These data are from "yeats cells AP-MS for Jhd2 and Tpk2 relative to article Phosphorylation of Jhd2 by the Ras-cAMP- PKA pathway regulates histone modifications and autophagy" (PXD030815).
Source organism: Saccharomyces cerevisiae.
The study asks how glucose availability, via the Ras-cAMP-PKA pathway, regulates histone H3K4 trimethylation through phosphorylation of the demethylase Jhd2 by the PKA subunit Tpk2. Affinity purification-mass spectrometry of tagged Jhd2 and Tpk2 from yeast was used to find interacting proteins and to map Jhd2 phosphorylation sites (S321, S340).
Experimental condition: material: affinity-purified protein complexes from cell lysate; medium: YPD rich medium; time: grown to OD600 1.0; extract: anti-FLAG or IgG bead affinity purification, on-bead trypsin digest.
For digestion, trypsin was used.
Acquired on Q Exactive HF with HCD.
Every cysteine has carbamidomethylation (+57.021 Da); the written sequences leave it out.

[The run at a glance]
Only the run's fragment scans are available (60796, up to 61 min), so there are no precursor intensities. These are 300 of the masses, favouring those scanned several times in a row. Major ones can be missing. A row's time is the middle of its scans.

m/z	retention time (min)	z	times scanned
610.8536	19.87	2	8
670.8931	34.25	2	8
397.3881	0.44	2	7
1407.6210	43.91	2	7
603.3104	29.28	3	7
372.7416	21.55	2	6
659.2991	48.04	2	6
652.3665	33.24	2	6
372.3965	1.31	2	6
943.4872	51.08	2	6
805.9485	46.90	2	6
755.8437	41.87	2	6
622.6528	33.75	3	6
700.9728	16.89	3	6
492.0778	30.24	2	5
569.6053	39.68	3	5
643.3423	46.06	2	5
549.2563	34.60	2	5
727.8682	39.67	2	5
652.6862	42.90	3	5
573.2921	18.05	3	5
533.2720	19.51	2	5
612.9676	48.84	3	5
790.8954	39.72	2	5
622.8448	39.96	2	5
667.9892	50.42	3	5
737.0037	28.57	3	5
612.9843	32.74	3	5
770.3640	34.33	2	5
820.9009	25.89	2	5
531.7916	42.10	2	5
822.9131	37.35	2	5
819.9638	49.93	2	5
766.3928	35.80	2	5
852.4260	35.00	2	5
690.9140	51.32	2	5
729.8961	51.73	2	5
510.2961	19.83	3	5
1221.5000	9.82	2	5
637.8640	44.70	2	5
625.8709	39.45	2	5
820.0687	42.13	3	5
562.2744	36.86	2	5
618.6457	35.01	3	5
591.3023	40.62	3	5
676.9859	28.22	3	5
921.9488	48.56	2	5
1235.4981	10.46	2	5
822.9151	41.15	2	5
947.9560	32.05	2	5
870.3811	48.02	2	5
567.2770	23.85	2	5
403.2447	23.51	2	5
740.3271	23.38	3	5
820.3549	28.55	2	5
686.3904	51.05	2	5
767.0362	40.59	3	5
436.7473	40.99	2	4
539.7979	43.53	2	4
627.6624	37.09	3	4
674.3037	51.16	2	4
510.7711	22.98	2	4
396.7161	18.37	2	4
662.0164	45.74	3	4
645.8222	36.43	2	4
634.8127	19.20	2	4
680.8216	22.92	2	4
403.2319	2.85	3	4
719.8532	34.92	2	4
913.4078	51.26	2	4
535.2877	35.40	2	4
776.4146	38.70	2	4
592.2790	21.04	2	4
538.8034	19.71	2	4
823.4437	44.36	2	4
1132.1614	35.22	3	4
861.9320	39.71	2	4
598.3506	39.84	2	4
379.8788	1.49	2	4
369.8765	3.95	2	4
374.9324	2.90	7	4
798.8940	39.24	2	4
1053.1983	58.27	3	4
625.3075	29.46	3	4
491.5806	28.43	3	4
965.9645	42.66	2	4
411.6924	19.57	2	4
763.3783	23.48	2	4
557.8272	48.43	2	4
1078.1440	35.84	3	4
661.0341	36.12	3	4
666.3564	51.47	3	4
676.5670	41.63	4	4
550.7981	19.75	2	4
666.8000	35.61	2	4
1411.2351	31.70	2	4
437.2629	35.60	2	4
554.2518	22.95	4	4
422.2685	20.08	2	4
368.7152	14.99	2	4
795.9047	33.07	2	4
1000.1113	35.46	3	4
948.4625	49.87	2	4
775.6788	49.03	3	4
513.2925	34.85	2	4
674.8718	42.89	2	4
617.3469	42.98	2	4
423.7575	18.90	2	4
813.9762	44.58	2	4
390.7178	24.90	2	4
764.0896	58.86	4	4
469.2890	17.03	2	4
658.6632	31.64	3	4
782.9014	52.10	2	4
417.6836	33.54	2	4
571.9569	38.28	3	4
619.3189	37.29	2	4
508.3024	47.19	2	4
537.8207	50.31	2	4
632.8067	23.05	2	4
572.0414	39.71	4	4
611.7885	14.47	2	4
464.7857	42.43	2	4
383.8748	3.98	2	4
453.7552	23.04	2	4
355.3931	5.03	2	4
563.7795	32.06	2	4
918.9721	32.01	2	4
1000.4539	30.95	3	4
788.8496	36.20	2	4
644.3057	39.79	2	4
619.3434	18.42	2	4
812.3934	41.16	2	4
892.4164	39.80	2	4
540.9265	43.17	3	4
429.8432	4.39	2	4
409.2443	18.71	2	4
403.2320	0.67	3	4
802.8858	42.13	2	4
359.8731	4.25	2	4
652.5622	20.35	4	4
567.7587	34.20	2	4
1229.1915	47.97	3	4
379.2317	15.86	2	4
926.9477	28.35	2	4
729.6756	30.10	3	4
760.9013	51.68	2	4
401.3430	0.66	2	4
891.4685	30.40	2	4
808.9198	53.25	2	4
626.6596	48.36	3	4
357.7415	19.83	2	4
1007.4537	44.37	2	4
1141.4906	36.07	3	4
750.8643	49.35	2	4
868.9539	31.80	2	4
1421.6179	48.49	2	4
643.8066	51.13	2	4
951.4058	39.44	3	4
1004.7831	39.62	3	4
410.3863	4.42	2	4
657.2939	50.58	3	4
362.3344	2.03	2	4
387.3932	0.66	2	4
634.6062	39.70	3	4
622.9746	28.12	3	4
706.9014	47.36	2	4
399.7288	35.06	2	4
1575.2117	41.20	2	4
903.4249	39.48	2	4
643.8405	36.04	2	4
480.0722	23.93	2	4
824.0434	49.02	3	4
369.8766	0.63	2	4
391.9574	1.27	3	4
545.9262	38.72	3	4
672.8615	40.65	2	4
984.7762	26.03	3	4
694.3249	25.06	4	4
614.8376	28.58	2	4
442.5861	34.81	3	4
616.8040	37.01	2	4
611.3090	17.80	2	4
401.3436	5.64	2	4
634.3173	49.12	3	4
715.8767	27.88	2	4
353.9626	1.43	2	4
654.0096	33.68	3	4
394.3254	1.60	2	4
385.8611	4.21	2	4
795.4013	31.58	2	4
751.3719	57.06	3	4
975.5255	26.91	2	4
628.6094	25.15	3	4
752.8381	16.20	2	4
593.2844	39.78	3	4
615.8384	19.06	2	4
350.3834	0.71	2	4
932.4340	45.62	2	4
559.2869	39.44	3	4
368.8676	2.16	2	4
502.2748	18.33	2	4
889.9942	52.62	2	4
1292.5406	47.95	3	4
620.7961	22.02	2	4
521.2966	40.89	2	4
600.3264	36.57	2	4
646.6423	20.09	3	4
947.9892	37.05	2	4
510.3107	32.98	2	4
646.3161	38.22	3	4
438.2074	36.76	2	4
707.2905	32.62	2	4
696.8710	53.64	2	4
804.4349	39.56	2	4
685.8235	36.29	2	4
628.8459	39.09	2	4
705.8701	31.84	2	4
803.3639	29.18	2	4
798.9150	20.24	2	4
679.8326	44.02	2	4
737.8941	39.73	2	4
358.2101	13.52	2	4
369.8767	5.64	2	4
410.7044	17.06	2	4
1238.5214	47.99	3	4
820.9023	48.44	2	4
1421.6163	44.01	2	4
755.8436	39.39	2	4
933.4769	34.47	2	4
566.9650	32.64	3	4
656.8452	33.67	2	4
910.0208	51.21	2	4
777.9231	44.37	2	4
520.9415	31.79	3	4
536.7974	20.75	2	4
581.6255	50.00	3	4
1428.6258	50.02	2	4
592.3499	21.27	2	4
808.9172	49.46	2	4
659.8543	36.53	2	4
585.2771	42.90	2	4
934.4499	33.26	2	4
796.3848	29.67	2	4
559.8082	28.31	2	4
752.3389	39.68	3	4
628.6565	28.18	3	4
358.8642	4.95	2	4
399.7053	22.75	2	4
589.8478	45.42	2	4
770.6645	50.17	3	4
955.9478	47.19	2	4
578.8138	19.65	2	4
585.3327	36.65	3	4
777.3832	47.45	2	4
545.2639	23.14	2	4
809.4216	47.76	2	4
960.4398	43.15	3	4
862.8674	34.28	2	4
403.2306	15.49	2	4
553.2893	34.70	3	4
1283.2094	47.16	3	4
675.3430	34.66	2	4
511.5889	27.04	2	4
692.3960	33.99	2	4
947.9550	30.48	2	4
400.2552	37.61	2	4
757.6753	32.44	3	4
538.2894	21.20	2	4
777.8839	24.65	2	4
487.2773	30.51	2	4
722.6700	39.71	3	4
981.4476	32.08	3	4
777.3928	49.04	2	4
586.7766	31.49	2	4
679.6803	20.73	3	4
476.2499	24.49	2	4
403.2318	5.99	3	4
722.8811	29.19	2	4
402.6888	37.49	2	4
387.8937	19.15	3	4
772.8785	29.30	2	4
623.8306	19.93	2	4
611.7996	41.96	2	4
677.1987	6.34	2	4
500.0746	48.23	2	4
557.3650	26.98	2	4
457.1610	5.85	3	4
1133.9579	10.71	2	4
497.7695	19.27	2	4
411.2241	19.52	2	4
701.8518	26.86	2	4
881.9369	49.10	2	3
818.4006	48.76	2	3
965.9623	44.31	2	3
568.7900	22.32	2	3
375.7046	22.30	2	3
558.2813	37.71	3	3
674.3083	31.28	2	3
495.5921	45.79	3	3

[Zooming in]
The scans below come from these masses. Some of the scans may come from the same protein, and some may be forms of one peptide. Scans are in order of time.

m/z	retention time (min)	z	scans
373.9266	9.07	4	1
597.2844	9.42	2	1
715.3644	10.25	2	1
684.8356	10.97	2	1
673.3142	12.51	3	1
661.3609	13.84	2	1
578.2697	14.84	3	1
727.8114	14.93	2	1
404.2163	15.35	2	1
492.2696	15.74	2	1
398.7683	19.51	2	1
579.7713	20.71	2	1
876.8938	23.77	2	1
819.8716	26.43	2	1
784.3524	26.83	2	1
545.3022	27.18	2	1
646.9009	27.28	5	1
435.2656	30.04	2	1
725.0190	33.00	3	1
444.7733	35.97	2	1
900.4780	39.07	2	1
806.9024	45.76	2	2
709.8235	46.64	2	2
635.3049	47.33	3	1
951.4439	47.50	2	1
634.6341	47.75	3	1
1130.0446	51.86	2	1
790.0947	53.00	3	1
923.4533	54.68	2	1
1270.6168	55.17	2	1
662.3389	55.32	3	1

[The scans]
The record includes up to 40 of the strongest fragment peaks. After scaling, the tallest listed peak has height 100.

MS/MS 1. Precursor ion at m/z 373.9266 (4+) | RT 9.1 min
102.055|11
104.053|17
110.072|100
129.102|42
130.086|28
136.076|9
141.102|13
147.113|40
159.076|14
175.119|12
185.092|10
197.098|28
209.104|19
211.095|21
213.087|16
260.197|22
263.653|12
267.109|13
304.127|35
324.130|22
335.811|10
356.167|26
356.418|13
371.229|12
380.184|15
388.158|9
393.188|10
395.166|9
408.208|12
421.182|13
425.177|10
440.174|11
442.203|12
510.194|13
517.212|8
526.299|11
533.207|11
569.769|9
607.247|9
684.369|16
Call: APDAHADMGTHEIK
Chance of being right: 99%
Matched peaks: y1+ = 147.113 | y2+ = 260.197 | y4+ = 526.299 | y4++ = 263.653 | y6+ = 684.369 | y7++ = 408.208 | y10++ = 569.769 | y10+++ = 380.184 | y12+++ = 442.203 | y13++++ = 356.167 | y1-H2O+ = 129.102 | y1-NH3+ = 130.086 | y3-H2O+ = 371.229 | a2+ = 141.102 | internal GT = 159.076 | internal PD-CO = 185.092 | internal AH = 209.104 | internal PD = 213.087 | internal HE = 267.109 | internal DAH = 324.130 | internal DAHA = 395.166 | internal PDAH = 421.182 | internal GTHE = 425.177 | internal PDAHAD = 607.247 | E immonium = 102.055 | M immonium = 104.053 | H immonium = 110.072 | y13++++ isotope = 356.418

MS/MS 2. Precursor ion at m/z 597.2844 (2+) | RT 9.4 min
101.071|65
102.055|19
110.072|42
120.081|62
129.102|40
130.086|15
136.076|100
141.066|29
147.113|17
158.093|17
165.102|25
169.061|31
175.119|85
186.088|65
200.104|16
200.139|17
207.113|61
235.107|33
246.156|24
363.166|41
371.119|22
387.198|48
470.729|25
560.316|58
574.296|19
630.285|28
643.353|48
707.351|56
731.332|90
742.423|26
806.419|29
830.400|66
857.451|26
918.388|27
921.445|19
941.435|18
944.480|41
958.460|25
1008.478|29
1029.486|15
Call: not identified

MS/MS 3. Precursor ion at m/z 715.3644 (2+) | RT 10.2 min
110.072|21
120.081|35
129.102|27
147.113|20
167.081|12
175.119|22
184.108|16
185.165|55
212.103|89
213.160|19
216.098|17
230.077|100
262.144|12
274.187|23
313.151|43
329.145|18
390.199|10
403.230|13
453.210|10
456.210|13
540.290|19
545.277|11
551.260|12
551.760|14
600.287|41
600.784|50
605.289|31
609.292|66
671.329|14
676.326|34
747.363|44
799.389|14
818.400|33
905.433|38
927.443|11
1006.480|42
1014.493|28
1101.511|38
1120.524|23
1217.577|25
Call: VLPNTSAAASQQDK
Chance of being right: 99%
Matched peaks: y1+ = 147.113 | y3+ = 390.199 | y5+ = 605.289 | y6+ = 676.326 | y7+ = 747.363 | y8+ = 818.400 | y9+ = 905.433 | y10+ = 1006.480 | y11+ = 1120.524 | y12+ = 1217.577 | y12++ = 609.292 | b2+ = 213.160 | y1-H2O+ = 129.102 | y11-H2O++ = 551.760 | y12-H2O++ = 600.287 | y12-NH3++ = 600.784 | a2+ = 185.165 | internal PN-CO = 184.108 | internal PN = 212.103 | internal NT = 216.098 | internal PNT = 313.151

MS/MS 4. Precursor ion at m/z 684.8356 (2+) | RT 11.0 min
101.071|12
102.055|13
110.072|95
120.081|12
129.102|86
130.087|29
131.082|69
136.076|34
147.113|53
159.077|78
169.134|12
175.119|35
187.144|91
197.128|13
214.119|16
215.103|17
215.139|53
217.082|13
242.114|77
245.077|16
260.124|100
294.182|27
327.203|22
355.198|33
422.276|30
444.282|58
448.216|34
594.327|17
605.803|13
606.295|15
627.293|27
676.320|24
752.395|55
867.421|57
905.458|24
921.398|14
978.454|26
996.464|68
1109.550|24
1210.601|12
Call: SATLEDGTGDKFK
Chance of being right: 99%
Matched peaks: y1+ = 147.113 | y2+ = 294.182 | y3+ = 422.276 | y5+ = 594.327 | y7+ = 752.395 | y8+ = 867.421 | y9+ = 996.464 | y10+ = 1109.550 | y11+ = 1210.601 | y11++ = 605.803 | b2+ = 159.077 | b3+ = 260.124 | y1-H2O+ = 129.102 | y1-NH3+ = 130.087 | y9-H2O+ = 978.454 | b3-H2O+ = 242.114 | b4-H2O+ = 355.198 | a2+ = 131.082 | prec-NH3++ = 676.320 | internal TL-CO = 187.144 | internal TL-H2O = 197.128 | internal TL = 215.139 | internal ED-CO = 217.082 | internal ED = 245.077 | internal GDKF = 448.216 | E immonium = 102.055 | F immonium = 120.081

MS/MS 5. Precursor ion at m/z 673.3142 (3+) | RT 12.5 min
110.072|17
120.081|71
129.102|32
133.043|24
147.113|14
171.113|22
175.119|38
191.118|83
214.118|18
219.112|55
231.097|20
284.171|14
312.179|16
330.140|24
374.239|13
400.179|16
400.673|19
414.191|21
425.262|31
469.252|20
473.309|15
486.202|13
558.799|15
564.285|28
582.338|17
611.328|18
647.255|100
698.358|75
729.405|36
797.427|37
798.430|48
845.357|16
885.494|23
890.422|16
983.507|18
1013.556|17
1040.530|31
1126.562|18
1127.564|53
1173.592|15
Call: RECSNPTCGAGVFLANHK
Chance of being right: 99%
Matched peaks: y1+ = 147.113 | y2+ = 284.171 | y4+ = 469.252 | y5+ = 582.338 | y6+ = 729.405 | y8+ = 885.494 | y10+ = 1013.556 | y11+ = 1173.592 | b5+ = 647.255 | b7+ = 845.357 | y1-H2O+ = 129.102 | H immonium = 110.072 | F immonium = 120.081 | C(cam) immonium = 133.043

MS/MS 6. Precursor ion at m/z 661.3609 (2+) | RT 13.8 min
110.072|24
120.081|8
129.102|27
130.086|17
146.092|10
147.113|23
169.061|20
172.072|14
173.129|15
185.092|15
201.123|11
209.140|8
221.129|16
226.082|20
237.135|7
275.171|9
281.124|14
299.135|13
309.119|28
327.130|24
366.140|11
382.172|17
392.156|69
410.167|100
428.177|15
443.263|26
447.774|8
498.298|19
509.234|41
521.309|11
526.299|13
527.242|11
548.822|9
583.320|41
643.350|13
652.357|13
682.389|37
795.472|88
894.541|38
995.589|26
Call: no confident match

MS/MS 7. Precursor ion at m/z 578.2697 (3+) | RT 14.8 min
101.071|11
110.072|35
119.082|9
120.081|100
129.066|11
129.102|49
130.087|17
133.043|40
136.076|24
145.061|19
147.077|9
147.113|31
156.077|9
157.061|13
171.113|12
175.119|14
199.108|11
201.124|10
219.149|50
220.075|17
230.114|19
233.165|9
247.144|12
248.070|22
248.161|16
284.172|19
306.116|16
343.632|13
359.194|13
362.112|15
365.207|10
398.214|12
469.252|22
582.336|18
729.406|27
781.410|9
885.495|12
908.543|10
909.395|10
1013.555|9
Compared with scan 5, this peptide measures about 285.13 Da lighter. Shared peaks include scan 5's y1+, y2+, y4+, y5+, y6+, y8+ and y10+. Moved by the same mass: scan 5's b5+ to 362.112 (b3+ here).
Call: CSNPTCGAGVFLANHK
Chance of being right: 99%
Matched peaks: y1+ = 147.113 | y2+ = 284.172 | y3+ = 398.214 | y4+ = 469.252 | y5+ = 582.336 | y6+ = 729.406 | y6++ = 365.207 | y8+ = 885.495 | y10+ = 1013.555 | b2+ = 248.070 | b3+ = 362.112 | y1-H2O+ = 129.102 | y1-NH3+ = 130.087 | a1+ = 133.043 | a2+ = 220.075 | internal GA-CO = 101.071 | internal GA = 129.066 | internal PT-CO = 171.113 | internal PT = 199.108 | internal VF-CO = 219.149 | internal VF = 247.144 | H immonium = 110.072 | F immonium = 120.081

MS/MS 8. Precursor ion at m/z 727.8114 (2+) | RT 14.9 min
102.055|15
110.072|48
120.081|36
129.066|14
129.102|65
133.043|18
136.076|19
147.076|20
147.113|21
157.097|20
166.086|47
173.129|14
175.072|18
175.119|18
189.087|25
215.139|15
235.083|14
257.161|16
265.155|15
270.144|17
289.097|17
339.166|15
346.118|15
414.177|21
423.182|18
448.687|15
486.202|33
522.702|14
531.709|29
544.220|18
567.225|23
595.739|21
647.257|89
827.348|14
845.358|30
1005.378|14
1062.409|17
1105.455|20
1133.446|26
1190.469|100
Call: RECSNPTCGAGVF
Chance of being right: 99%
Matched peaks: y1+ = 166.086 | y2+ = 265.155 | b5+ = 647.257 | b7+ = 845.358 | b7++ = 423.182 | b9+ = 1062.409 | b9++ = 531.709 | b10+ = 1133.446 | b10++ = 567.225 | b11+ = 1190.469 | b11++ = 595.739 | b7-H2O+ = 827.348 | b7-H2O++ = 414.177 | b9-H2O++ = 522.702 | a10+ = 1105.455 | internal GA = 129.066 | internal GV-CO = 129.102 | internal GV = 157.097 | internal CGA = 289.097 | internal CGAG = 346.118 | internal PTCGAG = 544.220 | E immonium = 102.055 | F immonium = 120.081 | C(cam) immonium = 133.043

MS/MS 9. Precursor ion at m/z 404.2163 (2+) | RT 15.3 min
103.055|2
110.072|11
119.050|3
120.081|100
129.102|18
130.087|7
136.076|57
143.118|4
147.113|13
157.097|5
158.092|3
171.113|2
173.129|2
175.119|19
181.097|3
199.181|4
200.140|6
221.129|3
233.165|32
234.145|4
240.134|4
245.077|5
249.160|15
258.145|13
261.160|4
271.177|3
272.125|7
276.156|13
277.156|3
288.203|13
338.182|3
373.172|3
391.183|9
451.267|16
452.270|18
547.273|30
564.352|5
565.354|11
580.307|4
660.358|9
Call: FLGVDEK
Chance of being right: 99%
Matched peaks: y1+ = 147.113 | y2+ = 276.156 | y3+ = 391.183 | y5+ = 547.273 | y6+ = 660.358 | b2+ = 261.160 | y1-H2O+ = 129.102 | y1-NH3+ = 130.087 | y2-H2O+ = 258.145 | y3-H2O+ = 373.172 | a2+ = 233.165 | internal LG-CO = 143.118 | internal GV = 157.097 | internal LG = 171.113 | internal DE = 245.077 | internal GVD = 272.125 | F immonium = 120.081

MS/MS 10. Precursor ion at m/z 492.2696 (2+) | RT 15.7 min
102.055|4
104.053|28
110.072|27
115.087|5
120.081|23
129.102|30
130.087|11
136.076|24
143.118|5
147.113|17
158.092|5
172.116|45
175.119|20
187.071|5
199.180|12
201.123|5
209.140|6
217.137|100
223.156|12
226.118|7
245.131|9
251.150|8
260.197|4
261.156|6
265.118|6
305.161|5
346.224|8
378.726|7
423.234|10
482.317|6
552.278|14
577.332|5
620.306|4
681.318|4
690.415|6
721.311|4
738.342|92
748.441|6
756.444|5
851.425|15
Call: HLIWDTAK
Chance of being right: 60%
Matched peaks: y1+ = 147.113 | y5+ = 620.306 | b2+ = 251.150 | y1-H2O+ = 129.102 | y1-NH3+ = 130.087 | y2-NH3+ = 201.123 | b3-H2O+ = 346.224 | a2+ = 223.156 | H immonium = 110.072

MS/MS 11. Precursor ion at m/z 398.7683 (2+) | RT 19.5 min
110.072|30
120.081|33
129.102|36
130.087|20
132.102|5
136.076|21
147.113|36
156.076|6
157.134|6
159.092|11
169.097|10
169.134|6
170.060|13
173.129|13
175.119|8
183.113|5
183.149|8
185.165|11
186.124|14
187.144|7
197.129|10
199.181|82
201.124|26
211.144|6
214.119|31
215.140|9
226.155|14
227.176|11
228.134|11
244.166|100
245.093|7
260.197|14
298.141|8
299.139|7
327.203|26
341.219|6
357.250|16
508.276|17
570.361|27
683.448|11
Call: LNLVPIK
Chance of being right: 99%
Matched peaks: y1+ = 147.113 | y2+ = 260.197 | y3+ = 357.250 | y6+ = 683.448 | b2+ = 228.134 | b3+ = 341.219 | y1-H2O+ = 129.102 | y1-NH3+ = 130.087

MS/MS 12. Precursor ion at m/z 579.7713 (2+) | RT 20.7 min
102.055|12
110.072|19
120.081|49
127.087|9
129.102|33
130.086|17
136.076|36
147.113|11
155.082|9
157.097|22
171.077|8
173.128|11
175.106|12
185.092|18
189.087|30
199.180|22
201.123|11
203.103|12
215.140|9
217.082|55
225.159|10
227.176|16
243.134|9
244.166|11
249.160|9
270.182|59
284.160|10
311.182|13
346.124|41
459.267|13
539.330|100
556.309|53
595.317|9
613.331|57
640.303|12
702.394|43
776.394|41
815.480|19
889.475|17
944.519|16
Call: FGTDEVTFDK
Chance of being right: 60%
Matched peaks: y1+ = 147.113 | y1-H2O+ = 129.102 | y1-NH3+ = 130.086 | E immonium = 102.055 | F immonium = 120.081

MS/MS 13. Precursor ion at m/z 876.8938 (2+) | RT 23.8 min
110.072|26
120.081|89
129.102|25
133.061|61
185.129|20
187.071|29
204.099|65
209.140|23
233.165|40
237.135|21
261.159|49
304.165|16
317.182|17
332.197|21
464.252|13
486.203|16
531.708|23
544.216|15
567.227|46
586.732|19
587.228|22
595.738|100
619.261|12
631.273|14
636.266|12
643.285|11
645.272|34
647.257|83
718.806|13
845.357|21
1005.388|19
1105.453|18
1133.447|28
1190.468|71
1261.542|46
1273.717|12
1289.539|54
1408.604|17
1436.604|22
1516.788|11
Relative to scan 5, the neutral mass is about 265.15 Da lighter. Shared peaks include scan 5's b5+ and b7+. Shifted by that mass: that scan's y4+ to 204.099 (y2+ here), y5+ to 317.182 (y3+ here), y6+ to 464.252 (y4+ here).
Call: RECSNPTCGAGVFLAN
Chance of being right: 99%
Matched peaks: y1+ = 133.061 | y2+ = 204.099 | y3+ = 317.182 | y4+ = 464.252 | b5+ = 647.257 | b7+ = 845.357 | b8+ = 1005.388 | b9++ = 531.708 | b10+ = 1133.447 | b10++ = 567.227 | b11+ = 1190.468 | b11++ = 595.738 | b12+ = 1289.539 | b12++ = 645.272 | b13+ = 1436.604 | b13++ = 718.806 | y2-NH3+ = 187.071 | b11-H2O++ = 586.732 | b11-NH3++ = 587.228 | b12-H2O++ = 636.266 | a5+ = 619.261 | a10+ = 1105.453 | a12+ = 1261.542 | a13+ = 1408.604 | internal LA = 185.129 | internal FL-CO = 233.165 | internal FL = 261.159 | internal GVF = 304.165 | internal FLA = 332.197 | internal PTCGAG = 544.216 | F immonium = 120.081

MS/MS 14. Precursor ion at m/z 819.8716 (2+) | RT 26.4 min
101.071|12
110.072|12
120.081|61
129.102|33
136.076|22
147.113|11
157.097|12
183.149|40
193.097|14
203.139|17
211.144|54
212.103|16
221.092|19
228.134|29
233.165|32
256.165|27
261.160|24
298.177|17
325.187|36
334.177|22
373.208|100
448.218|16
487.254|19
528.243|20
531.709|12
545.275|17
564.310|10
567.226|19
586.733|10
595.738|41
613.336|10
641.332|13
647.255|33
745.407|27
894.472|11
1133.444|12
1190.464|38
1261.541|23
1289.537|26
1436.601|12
Against scan 13, this peptide measures about 114.04 Da lighter. Recurring here: that scan's b5+, b9++, b10+, b10++, b11+, b11++, b12+ and b13+. Shifted by that mass: scan 13's y3+ to 203.139 (y2+ here).
Call: RECSNPTCGAGVFLA
Chance of being right: 90%
Matched peaks: y2+ = 203.139 | b5+ = 647.255 | b9++ = 531.709 | b10+ = 1133.444 | b10++ = 567.226 | b11+ = 1190.464 | b11++ = 595.738 | b12+ = 1289.537 | b13+ = 1436.601 | b11-H2O++ = 586.733 | a12+ = 1261.541 | internal AGV = 228.134 | F immonium = 120.081

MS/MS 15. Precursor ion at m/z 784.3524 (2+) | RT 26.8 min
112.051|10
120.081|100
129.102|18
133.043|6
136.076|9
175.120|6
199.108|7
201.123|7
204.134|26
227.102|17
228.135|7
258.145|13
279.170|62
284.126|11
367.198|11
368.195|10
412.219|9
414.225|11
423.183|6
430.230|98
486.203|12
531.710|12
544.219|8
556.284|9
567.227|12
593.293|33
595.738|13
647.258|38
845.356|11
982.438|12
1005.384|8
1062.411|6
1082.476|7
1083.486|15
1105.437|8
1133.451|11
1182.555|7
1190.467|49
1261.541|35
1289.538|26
Against scan 14, this peptide measures about 71.04 Da lighter. The peaks in common include scan 14's b5+, b9++, b10+, b10++, b11+, b11++ and b12+.
Call: RECSNPTCGAGVFL
Chance of being right: 99%
Matched peaks: y2+ = 279.170 | b5+ = 647.258 | b7+ = 845.356 | b7++ = 423.183 | b8+ = 1005.384 | b9+ = 1062.411 | b9++ = 531.710 | b10+ = 1133.451 | b10++ = 567.227 | b11+ = 1190.467 | b11++ = 595.738 | b12+ = 1289.538 | a12+ = 1261.541 | internal PT = 199.108 | internal AGV = 228.135 | internal PTCGAG = 544.219 | F immonium = 120.081 | C(cam) immonium = 133.043

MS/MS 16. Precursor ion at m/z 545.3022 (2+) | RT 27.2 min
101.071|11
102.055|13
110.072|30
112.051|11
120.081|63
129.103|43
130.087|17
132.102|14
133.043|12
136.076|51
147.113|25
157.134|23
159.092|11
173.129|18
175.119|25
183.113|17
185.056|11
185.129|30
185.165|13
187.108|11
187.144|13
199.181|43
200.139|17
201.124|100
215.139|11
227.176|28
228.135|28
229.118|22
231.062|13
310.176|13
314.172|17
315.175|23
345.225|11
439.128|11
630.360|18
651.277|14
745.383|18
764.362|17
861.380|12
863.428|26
Call: ILVLMESER
Chance of being right: 99%
Matched peaks: y1+ = 175.119 | y5+ = 651.277 | y6+ = 764.362 | y7+ = 863.428 | b2+ = 227.176 | a2+ = 199.181 | E immonium = 102.055

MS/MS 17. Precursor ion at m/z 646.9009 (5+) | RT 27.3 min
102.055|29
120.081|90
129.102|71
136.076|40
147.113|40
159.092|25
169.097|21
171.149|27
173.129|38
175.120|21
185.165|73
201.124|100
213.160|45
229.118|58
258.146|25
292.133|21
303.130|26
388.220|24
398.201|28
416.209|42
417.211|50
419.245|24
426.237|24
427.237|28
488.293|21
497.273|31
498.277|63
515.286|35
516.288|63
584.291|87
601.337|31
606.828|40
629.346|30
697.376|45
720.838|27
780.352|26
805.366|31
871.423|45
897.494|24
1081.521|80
Call: VEENEKQEDDDDKEDISPAFSLLGHTNR
Chance of being right: 60%
Matched peaks: y1+ = 175.120 | y5+ = 584.291 | y6+ = 697.376 | y8+ = 897.494 | y11++ = 606.828 | b2+ = 229.118 | a2+ = 201.124 | E immonium = 102.055 | F immonium = 120.081

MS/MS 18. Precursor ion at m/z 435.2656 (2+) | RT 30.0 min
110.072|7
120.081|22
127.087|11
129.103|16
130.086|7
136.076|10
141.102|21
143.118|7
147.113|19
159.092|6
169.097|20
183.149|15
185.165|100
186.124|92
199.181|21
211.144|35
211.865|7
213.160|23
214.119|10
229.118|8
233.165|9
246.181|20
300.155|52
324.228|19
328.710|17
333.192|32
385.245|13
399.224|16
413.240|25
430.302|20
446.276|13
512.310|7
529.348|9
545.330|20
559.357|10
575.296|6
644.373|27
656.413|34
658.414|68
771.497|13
Call: NVPLIWK
Chance of being right: 99%
Matched peaks: y1+ = 147.113 | y2+ = 333.192 | y3+ = 446.276 | y4+ = 559.357 | y5+ = 656.413 | y5++ = 328.710 | b2+ = 214.119 | y1-H2O+ = 129.103 | y1-NH3+ = 130.086 | a2+ = 186.124 | internal PLI = 324.228 | W immonium = 159.092

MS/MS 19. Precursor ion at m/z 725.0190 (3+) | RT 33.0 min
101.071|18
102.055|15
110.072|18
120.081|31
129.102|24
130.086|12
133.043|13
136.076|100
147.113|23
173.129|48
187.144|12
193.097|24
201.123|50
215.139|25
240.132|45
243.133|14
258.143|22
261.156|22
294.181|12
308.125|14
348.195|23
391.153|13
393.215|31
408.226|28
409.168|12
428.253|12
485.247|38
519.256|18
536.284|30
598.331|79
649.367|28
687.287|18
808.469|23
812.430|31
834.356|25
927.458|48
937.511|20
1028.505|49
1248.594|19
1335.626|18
Call: NRVDIPLEQCLFCEHNK at M+1
Chance of being right: 99%
Matched peaks: y1+ = 147.113 | y2+ = 261.156 | y5+ = 687.287 | y6+ = 834.356 | b4+ = 485.247 | b5+ = 598.331 | b6++ = 348.195 | b7+ = 808.469 | b8+ = 937.511 | y1-H2O+ = 129.102 | y1-NH3+ = 130.086 | y6-NH3++ = 409.168 | Q immonium = 101.071 | E immonium = 102.055 | H immonium = 110.072 | F immonium = 120.081 | C(cam) immonium = 133.043

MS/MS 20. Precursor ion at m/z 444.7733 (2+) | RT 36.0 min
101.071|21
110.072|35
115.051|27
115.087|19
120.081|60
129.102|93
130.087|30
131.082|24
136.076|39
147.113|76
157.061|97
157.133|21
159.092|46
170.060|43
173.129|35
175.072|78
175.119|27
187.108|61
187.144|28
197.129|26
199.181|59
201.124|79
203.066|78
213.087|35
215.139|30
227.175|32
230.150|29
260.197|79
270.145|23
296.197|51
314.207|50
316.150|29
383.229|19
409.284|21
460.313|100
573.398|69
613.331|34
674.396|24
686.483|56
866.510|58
Call: SDLISIIK
Chance of being right: 99%
Matched peaks: y1+ = 147.113 | y2+ = 260.197 | y4+ = 460.313 | y5+ = 573.398 | y6+ = 686.483 | b2+ = 203.066 | b3+ = 316.150 | y1-H2O+ = 129.102 | y1-NH3+ = 130.087 | a2+ = 175.072 | internal LIS-H2O = 296.197 | internal LIS = 314.207

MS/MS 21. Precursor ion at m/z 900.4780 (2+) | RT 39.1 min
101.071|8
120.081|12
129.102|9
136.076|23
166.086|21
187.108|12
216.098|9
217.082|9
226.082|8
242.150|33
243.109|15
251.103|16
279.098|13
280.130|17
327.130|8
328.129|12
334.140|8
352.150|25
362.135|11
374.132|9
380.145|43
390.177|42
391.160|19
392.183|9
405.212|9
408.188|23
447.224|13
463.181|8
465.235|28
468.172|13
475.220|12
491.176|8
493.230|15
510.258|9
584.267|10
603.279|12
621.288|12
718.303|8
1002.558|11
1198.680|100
Call: QSETGVPVGSVQLIETR
Chance of being right: 75%
Matched peaks: y3+ = 405.212 | y9+ = 1002.558 | y11+ = 1198.680 | b2+ = 216.098 | b3-H2O+ = 327.130 | b6-H2O+ = 584.267 | a1+ = 101.071

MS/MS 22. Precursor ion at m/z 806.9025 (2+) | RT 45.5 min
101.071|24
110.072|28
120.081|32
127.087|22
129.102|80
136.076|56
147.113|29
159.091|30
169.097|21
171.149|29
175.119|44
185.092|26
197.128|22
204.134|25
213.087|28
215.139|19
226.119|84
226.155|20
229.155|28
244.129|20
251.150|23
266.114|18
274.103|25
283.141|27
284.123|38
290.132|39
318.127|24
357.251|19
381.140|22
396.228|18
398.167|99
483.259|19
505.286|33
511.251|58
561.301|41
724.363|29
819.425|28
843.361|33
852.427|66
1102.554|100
Call: no reliable match

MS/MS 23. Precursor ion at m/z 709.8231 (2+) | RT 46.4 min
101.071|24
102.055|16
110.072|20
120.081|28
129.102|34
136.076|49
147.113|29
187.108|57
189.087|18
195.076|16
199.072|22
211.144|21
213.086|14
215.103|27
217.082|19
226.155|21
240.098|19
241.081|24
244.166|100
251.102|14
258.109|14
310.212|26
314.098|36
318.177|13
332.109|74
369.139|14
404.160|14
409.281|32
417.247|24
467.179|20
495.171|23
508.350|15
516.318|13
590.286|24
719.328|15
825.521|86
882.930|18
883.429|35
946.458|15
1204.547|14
Call: DVEENLEHMFR
Chance of being right: 90%
Matched peaks: y4+ = 590.286 | y5+ = 719.328 | y7+ = 946.458 | y9+ = 1204.547 | b2+ = 215.103 | a2+ = 187.108 | E immonium = 102.055 | H immonium = 110.072 | F immonium = 120.081
Probably co-isolated: DTDYVPIVVVGNK/2 at m/z 709.88, with y1+ = 147.113 | b2+ = 217.082 | y3+ = 318.177 | b3+ = 332.109 | y4+ = 417.247 | b4+ = 495.171 | y5+ = 516.318 | y8+ = 825.521

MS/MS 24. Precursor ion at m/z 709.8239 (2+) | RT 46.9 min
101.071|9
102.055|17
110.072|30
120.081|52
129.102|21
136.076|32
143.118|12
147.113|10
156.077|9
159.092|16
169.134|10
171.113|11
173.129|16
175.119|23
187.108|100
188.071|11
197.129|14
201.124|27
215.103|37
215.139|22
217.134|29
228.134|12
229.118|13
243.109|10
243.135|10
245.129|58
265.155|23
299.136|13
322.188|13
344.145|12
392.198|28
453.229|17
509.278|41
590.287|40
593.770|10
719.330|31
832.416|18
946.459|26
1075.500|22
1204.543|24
Same precursor as scan 23 and at about the same time. Shared peaks include that scan's b2+, y4+, y5+, y7+ and y9+.
Call: DVEENLEHMFR
Chance of being right: 99%
Matched peaks: y1+ = 175.119 | y2+ = 322.188 | y3+ = 453.229 | y4+ = 590.287 | y5+ = 719.330 | y6+ = 832.416 | y7+ = 946.459 | y8+ = 1075.500 | y9+ = 1204.543 | b2+ = 215.103 | b3+ = 344.145 | y9-H2O++ = 593.770 | a2+ = 187.108 | internal VE-CO = 201.124 | internal LE-CO = 215.139 | internal NL = 228.134 | internal VE = 229.118 | internal LE = 243.135 | E immonium = 102.055 | H immonium = 110.072 | F immonium = 120.081

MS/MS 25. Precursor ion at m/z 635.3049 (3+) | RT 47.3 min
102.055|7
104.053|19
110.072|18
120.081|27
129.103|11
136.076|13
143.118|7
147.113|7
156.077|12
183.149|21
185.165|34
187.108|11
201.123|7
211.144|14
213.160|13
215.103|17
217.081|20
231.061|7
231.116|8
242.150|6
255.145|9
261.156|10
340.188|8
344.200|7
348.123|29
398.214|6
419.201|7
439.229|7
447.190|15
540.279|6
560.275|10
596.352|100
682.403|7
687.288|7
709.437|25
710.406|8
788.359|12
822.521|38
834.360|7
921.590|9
Call: VDIPLEQCLFCEHNK at M+2
Chance of being right: 90%
Matched peaks: y1+ = 147.113 | y2+ = 261.156 | y3+ = 398.214 | y5+ = 687.288 | y6+ = 834.360 | b2+ = 215.103 | y1-H2O+ = 129.103 | a2+ = 187.108 | E immonium = 102.055 | H immonium = 110.072 | F immonium = 120.081

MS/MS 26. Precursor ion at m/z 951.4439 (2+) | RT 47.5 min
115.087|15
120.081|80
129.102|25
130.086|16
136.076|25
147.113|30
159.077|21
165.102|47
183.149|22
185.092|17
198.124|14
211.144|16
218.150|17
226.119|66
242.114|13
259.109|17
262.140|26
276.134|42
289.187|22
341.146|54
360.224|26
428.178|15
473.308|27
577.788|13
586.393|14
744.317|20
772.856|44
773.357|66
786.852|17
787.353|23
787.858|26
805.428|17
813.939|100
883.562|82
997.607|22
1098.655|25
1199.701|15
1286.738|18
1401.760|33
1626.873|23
Call: VDIPLEQCLFCEHNK
Chance of being right: 60%
Matched peaks: y1+ = 147.113 | y12++ = 787.858 | y1-H2O+ = 129.102 | y1-NH3+ = 130.086 | F immonium = 120.081

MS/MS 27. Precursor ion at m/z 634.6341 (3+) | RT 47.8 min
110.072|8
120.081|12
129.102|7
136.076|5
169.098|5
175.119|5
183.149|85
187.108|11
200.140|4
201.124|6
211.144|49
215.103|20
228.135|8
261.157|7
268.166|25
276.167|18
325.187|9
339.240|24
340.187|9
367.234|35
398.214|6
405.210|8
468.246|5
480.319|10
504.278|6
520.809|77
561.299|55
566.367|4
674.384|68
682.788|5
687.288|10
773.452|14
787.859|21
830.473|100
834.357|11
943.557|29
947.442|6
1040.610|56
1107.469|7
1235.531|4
Call: VDIPLEQCLFCEHNK
Chance of being right: 99%
Matched peaks: y2+ = 261.157 | y3+ = 398.214 | y5+ = 687.288 | y6+ = 834.357 | y7+ = 947.442 | y8+ = 1107.469 | y9+ = 1235.531 | y10++ = 682.788 | y12++ = 787.859 | b2+ = 215.103 | y1-H2O+ = 129.102 | a2+ = 187.108 | H immonium = 110.072 | F immonium = 120.081

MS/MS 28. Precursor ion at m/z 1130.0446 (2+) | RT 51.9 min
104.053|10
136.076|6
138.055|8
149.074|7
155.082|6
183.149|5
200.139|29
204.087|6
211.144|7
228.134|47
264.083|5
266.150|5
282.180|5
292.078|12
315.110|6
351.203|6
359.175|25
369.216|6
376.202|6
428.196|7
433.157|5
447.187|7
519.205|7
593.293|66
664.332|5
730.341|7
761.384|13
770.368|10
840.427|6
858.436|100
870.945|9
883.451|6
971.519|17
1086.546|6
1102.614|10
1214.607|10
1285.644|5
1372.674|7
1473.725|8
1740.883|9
Call: NIMCPGLTSAGADLPPAPGYEK
Chance of being right: 99%
Matched peaks: y5+ = 593.293 | y6+ = 664.332 | y7+ = 761.384 | y8+ = 858.436 | y9+ = 971.519 | y10+ = 1086.546 | y12+ = 1214.607 | y13+ = 1285.644 | y14+ = 1372.674 | y15+ = 1473.725 | y18+ = 1740.883 | y18++ = 870.945 | b2+ = 228.134 | b3+ = 359.175 | b4+ = 519.205 | y8-H2O+ = 840.427 | a2+ = 200.139 | internal PG = 155.082 | internal LP-CO = 183.149 | internal LP = 211.144 | internal MC-CO = 264.083 | internal PPA = 266.150 | internal MC = 292.078 | internal CPG = 315.110 | internal PGLT = 369.216 | internal CPGL = 428.196 | internal PGYE = 447.187 | M immonium = 104.053 | Y immonium = 136.076

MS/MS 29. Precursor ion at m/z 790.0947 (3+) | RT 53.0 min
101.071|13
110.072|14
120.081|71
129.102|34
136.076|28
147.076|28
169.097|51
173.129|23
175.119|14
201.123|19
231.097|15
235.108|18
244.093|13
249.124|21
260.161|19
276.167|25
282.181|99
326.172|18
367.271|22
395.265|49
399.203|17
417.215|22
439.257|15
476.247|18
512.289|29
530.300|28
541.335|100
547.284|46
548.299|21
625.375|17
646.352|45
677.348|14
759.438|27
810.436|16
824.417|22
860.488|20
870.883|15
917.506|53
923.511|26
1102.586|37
Call: QDLKPEVILTEGQGTLVAAETR
Chance of being right: 99%
Matched peaks: y1+ = 175.119 | y2+ = 276.167 | y4+ = 476.247 | y5+ = 547.284 | y6+ = 646.352 | y7+ = 759.438 | y8+ = 860.488 | y9+ = 917.506 | y11+ = 1102.586 | b2+ = 244.093 | b7+ = 810.436 | a1+ = 101.071 | internal PEV = 326.172 | internal PEVI = 439.257

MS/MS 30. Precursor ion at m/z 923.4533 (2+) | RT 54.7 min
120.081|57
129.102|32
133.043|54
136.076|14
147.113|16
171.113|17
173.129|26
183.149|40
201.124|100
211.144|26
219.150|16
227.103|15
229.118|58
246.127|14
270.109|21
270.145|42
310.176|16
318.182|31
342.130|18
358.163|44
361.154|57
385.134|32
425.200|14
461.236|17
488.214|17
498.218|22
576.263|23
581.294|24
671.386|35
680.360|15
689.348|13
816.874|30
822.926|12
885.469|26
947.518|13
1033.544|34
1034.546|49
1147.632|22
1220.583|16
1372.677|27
Call: VAFVESFGDNVVGVDYK at M+1
Chance of being right: 50%
Alternative assignments: VAFVESFGDN(deam)VVGVDYK (prob. 30%)
The extra dalton could be deamidation or an isotope peak.
Matched peaks, assuming the first: y1+ = 147.113 | y2+ = 310.176 | y3+ = 425.200 | y5+ = 581.294 | y6+ = 680.360 | b2+ = 171.113 | b3+ = 318.182 | y1-H2O+ = 129.102 | F immonium = 120.081 | Y immonium = 136.076

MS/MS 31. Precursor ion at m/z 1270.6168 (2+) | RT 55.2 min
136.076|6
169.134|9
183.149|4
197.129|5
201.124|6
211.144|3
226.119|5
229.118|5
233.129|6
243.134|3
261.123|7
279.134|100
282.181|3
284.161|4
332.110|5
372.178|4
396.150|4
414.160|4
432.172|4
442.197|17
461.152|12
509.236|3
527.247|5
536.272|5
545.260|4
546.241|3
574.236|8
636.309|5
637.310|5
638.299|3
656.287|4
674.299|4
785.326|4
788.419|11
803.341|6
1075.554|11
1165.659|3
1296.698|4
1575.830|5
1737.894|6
Call: (ac)-SSEDIIYDPQFKPVQGIYENR
Chance of being right: 60%
Matched peaks: y9+ = 1075.554 | y13+ = 1575.830 | y13++ = 788.419 | b4+ = 461.152 | b5+ = 574.236 | a5+ = 546.241 | Y immonium = 136.076

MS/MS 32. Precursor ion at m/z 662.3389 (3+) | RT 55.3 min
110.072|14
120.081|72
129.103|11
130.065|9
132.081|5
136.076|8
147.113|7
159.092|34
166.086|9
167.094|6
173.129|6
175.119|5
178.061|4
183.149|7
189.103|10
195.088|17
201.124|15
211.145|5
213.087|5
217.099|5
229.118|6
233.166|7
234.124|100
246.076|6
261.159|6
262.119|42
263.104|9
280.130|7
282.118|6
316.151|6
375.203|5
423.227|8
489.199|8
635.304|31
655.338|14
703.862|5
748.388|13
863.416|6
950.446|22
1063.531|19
Call: GHSIELIHHLGDPLWNF
Chance of being right: 90%
Matched peaks: y1+ = 166.086 | y2+ = 280.130 | b2+ = 195.088 | b3+ = 282.118 | b12++ = 655.338 | b13++ = 703.862 | y2-H2O+ = 262.119 | y2-NH3+ = 263.104 | b4-H2O++ = 189.103 | a2+ = 167.094 | H immonium = 110.072 | F immonium = 120.081 | W immonium = 159.092

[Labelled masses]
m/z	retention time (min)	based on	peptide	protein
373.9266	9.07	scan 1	APDAHADMGTHEIK	AMS1
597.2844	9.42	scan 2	unassigned	-
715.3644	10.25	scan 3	VLPNTSAAASQQDK	NUG1
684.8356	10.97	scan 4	SATLEDGTGDKFK	YML131W
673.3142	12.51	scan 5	RECSNPTCGAGVFLANHK	RPS31
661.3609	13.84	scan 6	unassigned	-
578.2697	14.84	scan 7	CSNPTCGAGVFLANHK	RPS31
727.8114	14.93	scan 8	RECSNPTCGAGVF	RPS31
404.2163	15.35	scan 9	FLGVDEK	RRP17
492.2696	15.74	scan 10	HLIWDTAK (uncertain)	-
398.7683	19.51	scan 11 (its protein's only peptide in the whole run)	LNLVPIK	RIF2 (rests on one peptide)
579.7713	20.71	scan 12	FGTDEVTFDK (uncertain)	RRP17, if the peptide is right
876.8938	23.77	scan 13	RECSNPTCGAGVFLAN	RPS31
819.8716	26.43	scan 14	RECSNPTCGAGVFLA	RPS31
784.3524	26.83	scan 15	RECSNPTCGAGVFL	RPS31
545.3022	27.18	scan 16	ILVLMESER	RPS28A (or a close relative)
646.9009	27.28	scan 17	VEENEKQEDDDDKEDISPAFSLLGHTNR (uncertain)	MAK11, if the peptide is right
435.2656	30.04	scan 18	NVPLIWK	YML131W
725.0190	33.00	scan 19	NRVDIPLEQCLFCEHNK at M+1	REI1
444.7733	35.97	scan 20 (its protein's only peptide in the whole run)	SDLISIIK	NCS2 (rests on one peptide)
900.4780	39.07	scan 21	QSETGVPVGSVQLIETR (uncertain)	PRO2, if the peptide is right
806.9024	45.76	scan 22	unassigned	-
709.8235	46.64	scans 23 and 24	DVEENLEHMFR	REI1
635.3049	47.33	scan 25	VDIPLEQCLFCEHNK at M+2	REI1
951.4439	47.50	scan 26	VDIPLEQCLFCEHNK (uncertain)	REI1, if the peptide is right
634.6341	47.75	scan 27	VDIPLEQCLFCEHNK	REI1
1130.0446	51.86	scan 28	NIMCPGLTSAGADLPPAPGYEK	TMA20
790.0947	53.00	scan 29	QDLKPEVILTEGQGTLVAAETR	REI1
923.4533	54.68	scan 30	VAFVESFGDNVVGVDYK at M+1 (uncertain)	YML131W
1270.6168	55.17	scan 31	(ac)-SSEDIIYDPQFKPVQGIYENR (uncertain)	AMS1, if the peptide is right
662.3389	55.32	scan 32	GHSIELIHHLGDPLWNF	TMA20

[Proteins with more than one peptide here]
- Scans 4, 18 and 30: 3 peptides of Uncharacterized membrane protein YML131W (YML131W, Q03102). These scans cover residues 205-221 and 327-346 of its 365 residues.
- Scans 5, 7, 8, 13, 14 and 15: 6 peptides of Ubiquitin-ribosomal protein eS31 fusion protein (RPS31, P05759). These scans cover residues 119-136 of its 152 residues.
- Scans 19, 23, 24, 25, 27 and 29: 4 peptides of Cytoplasmic 60S subunit biogenesis factor REI1 (REI1, P38344). These scans cover residues 155-171, 175-185 and 324-345 of its 393 residues. Scan 26 may belong here too.
- Scans 28 and 32: 2 peptides of Translation machinery-associated protein 20 (TMA20, P89886). These scans cover residues 108-129 and 162-178 of its 181 residues.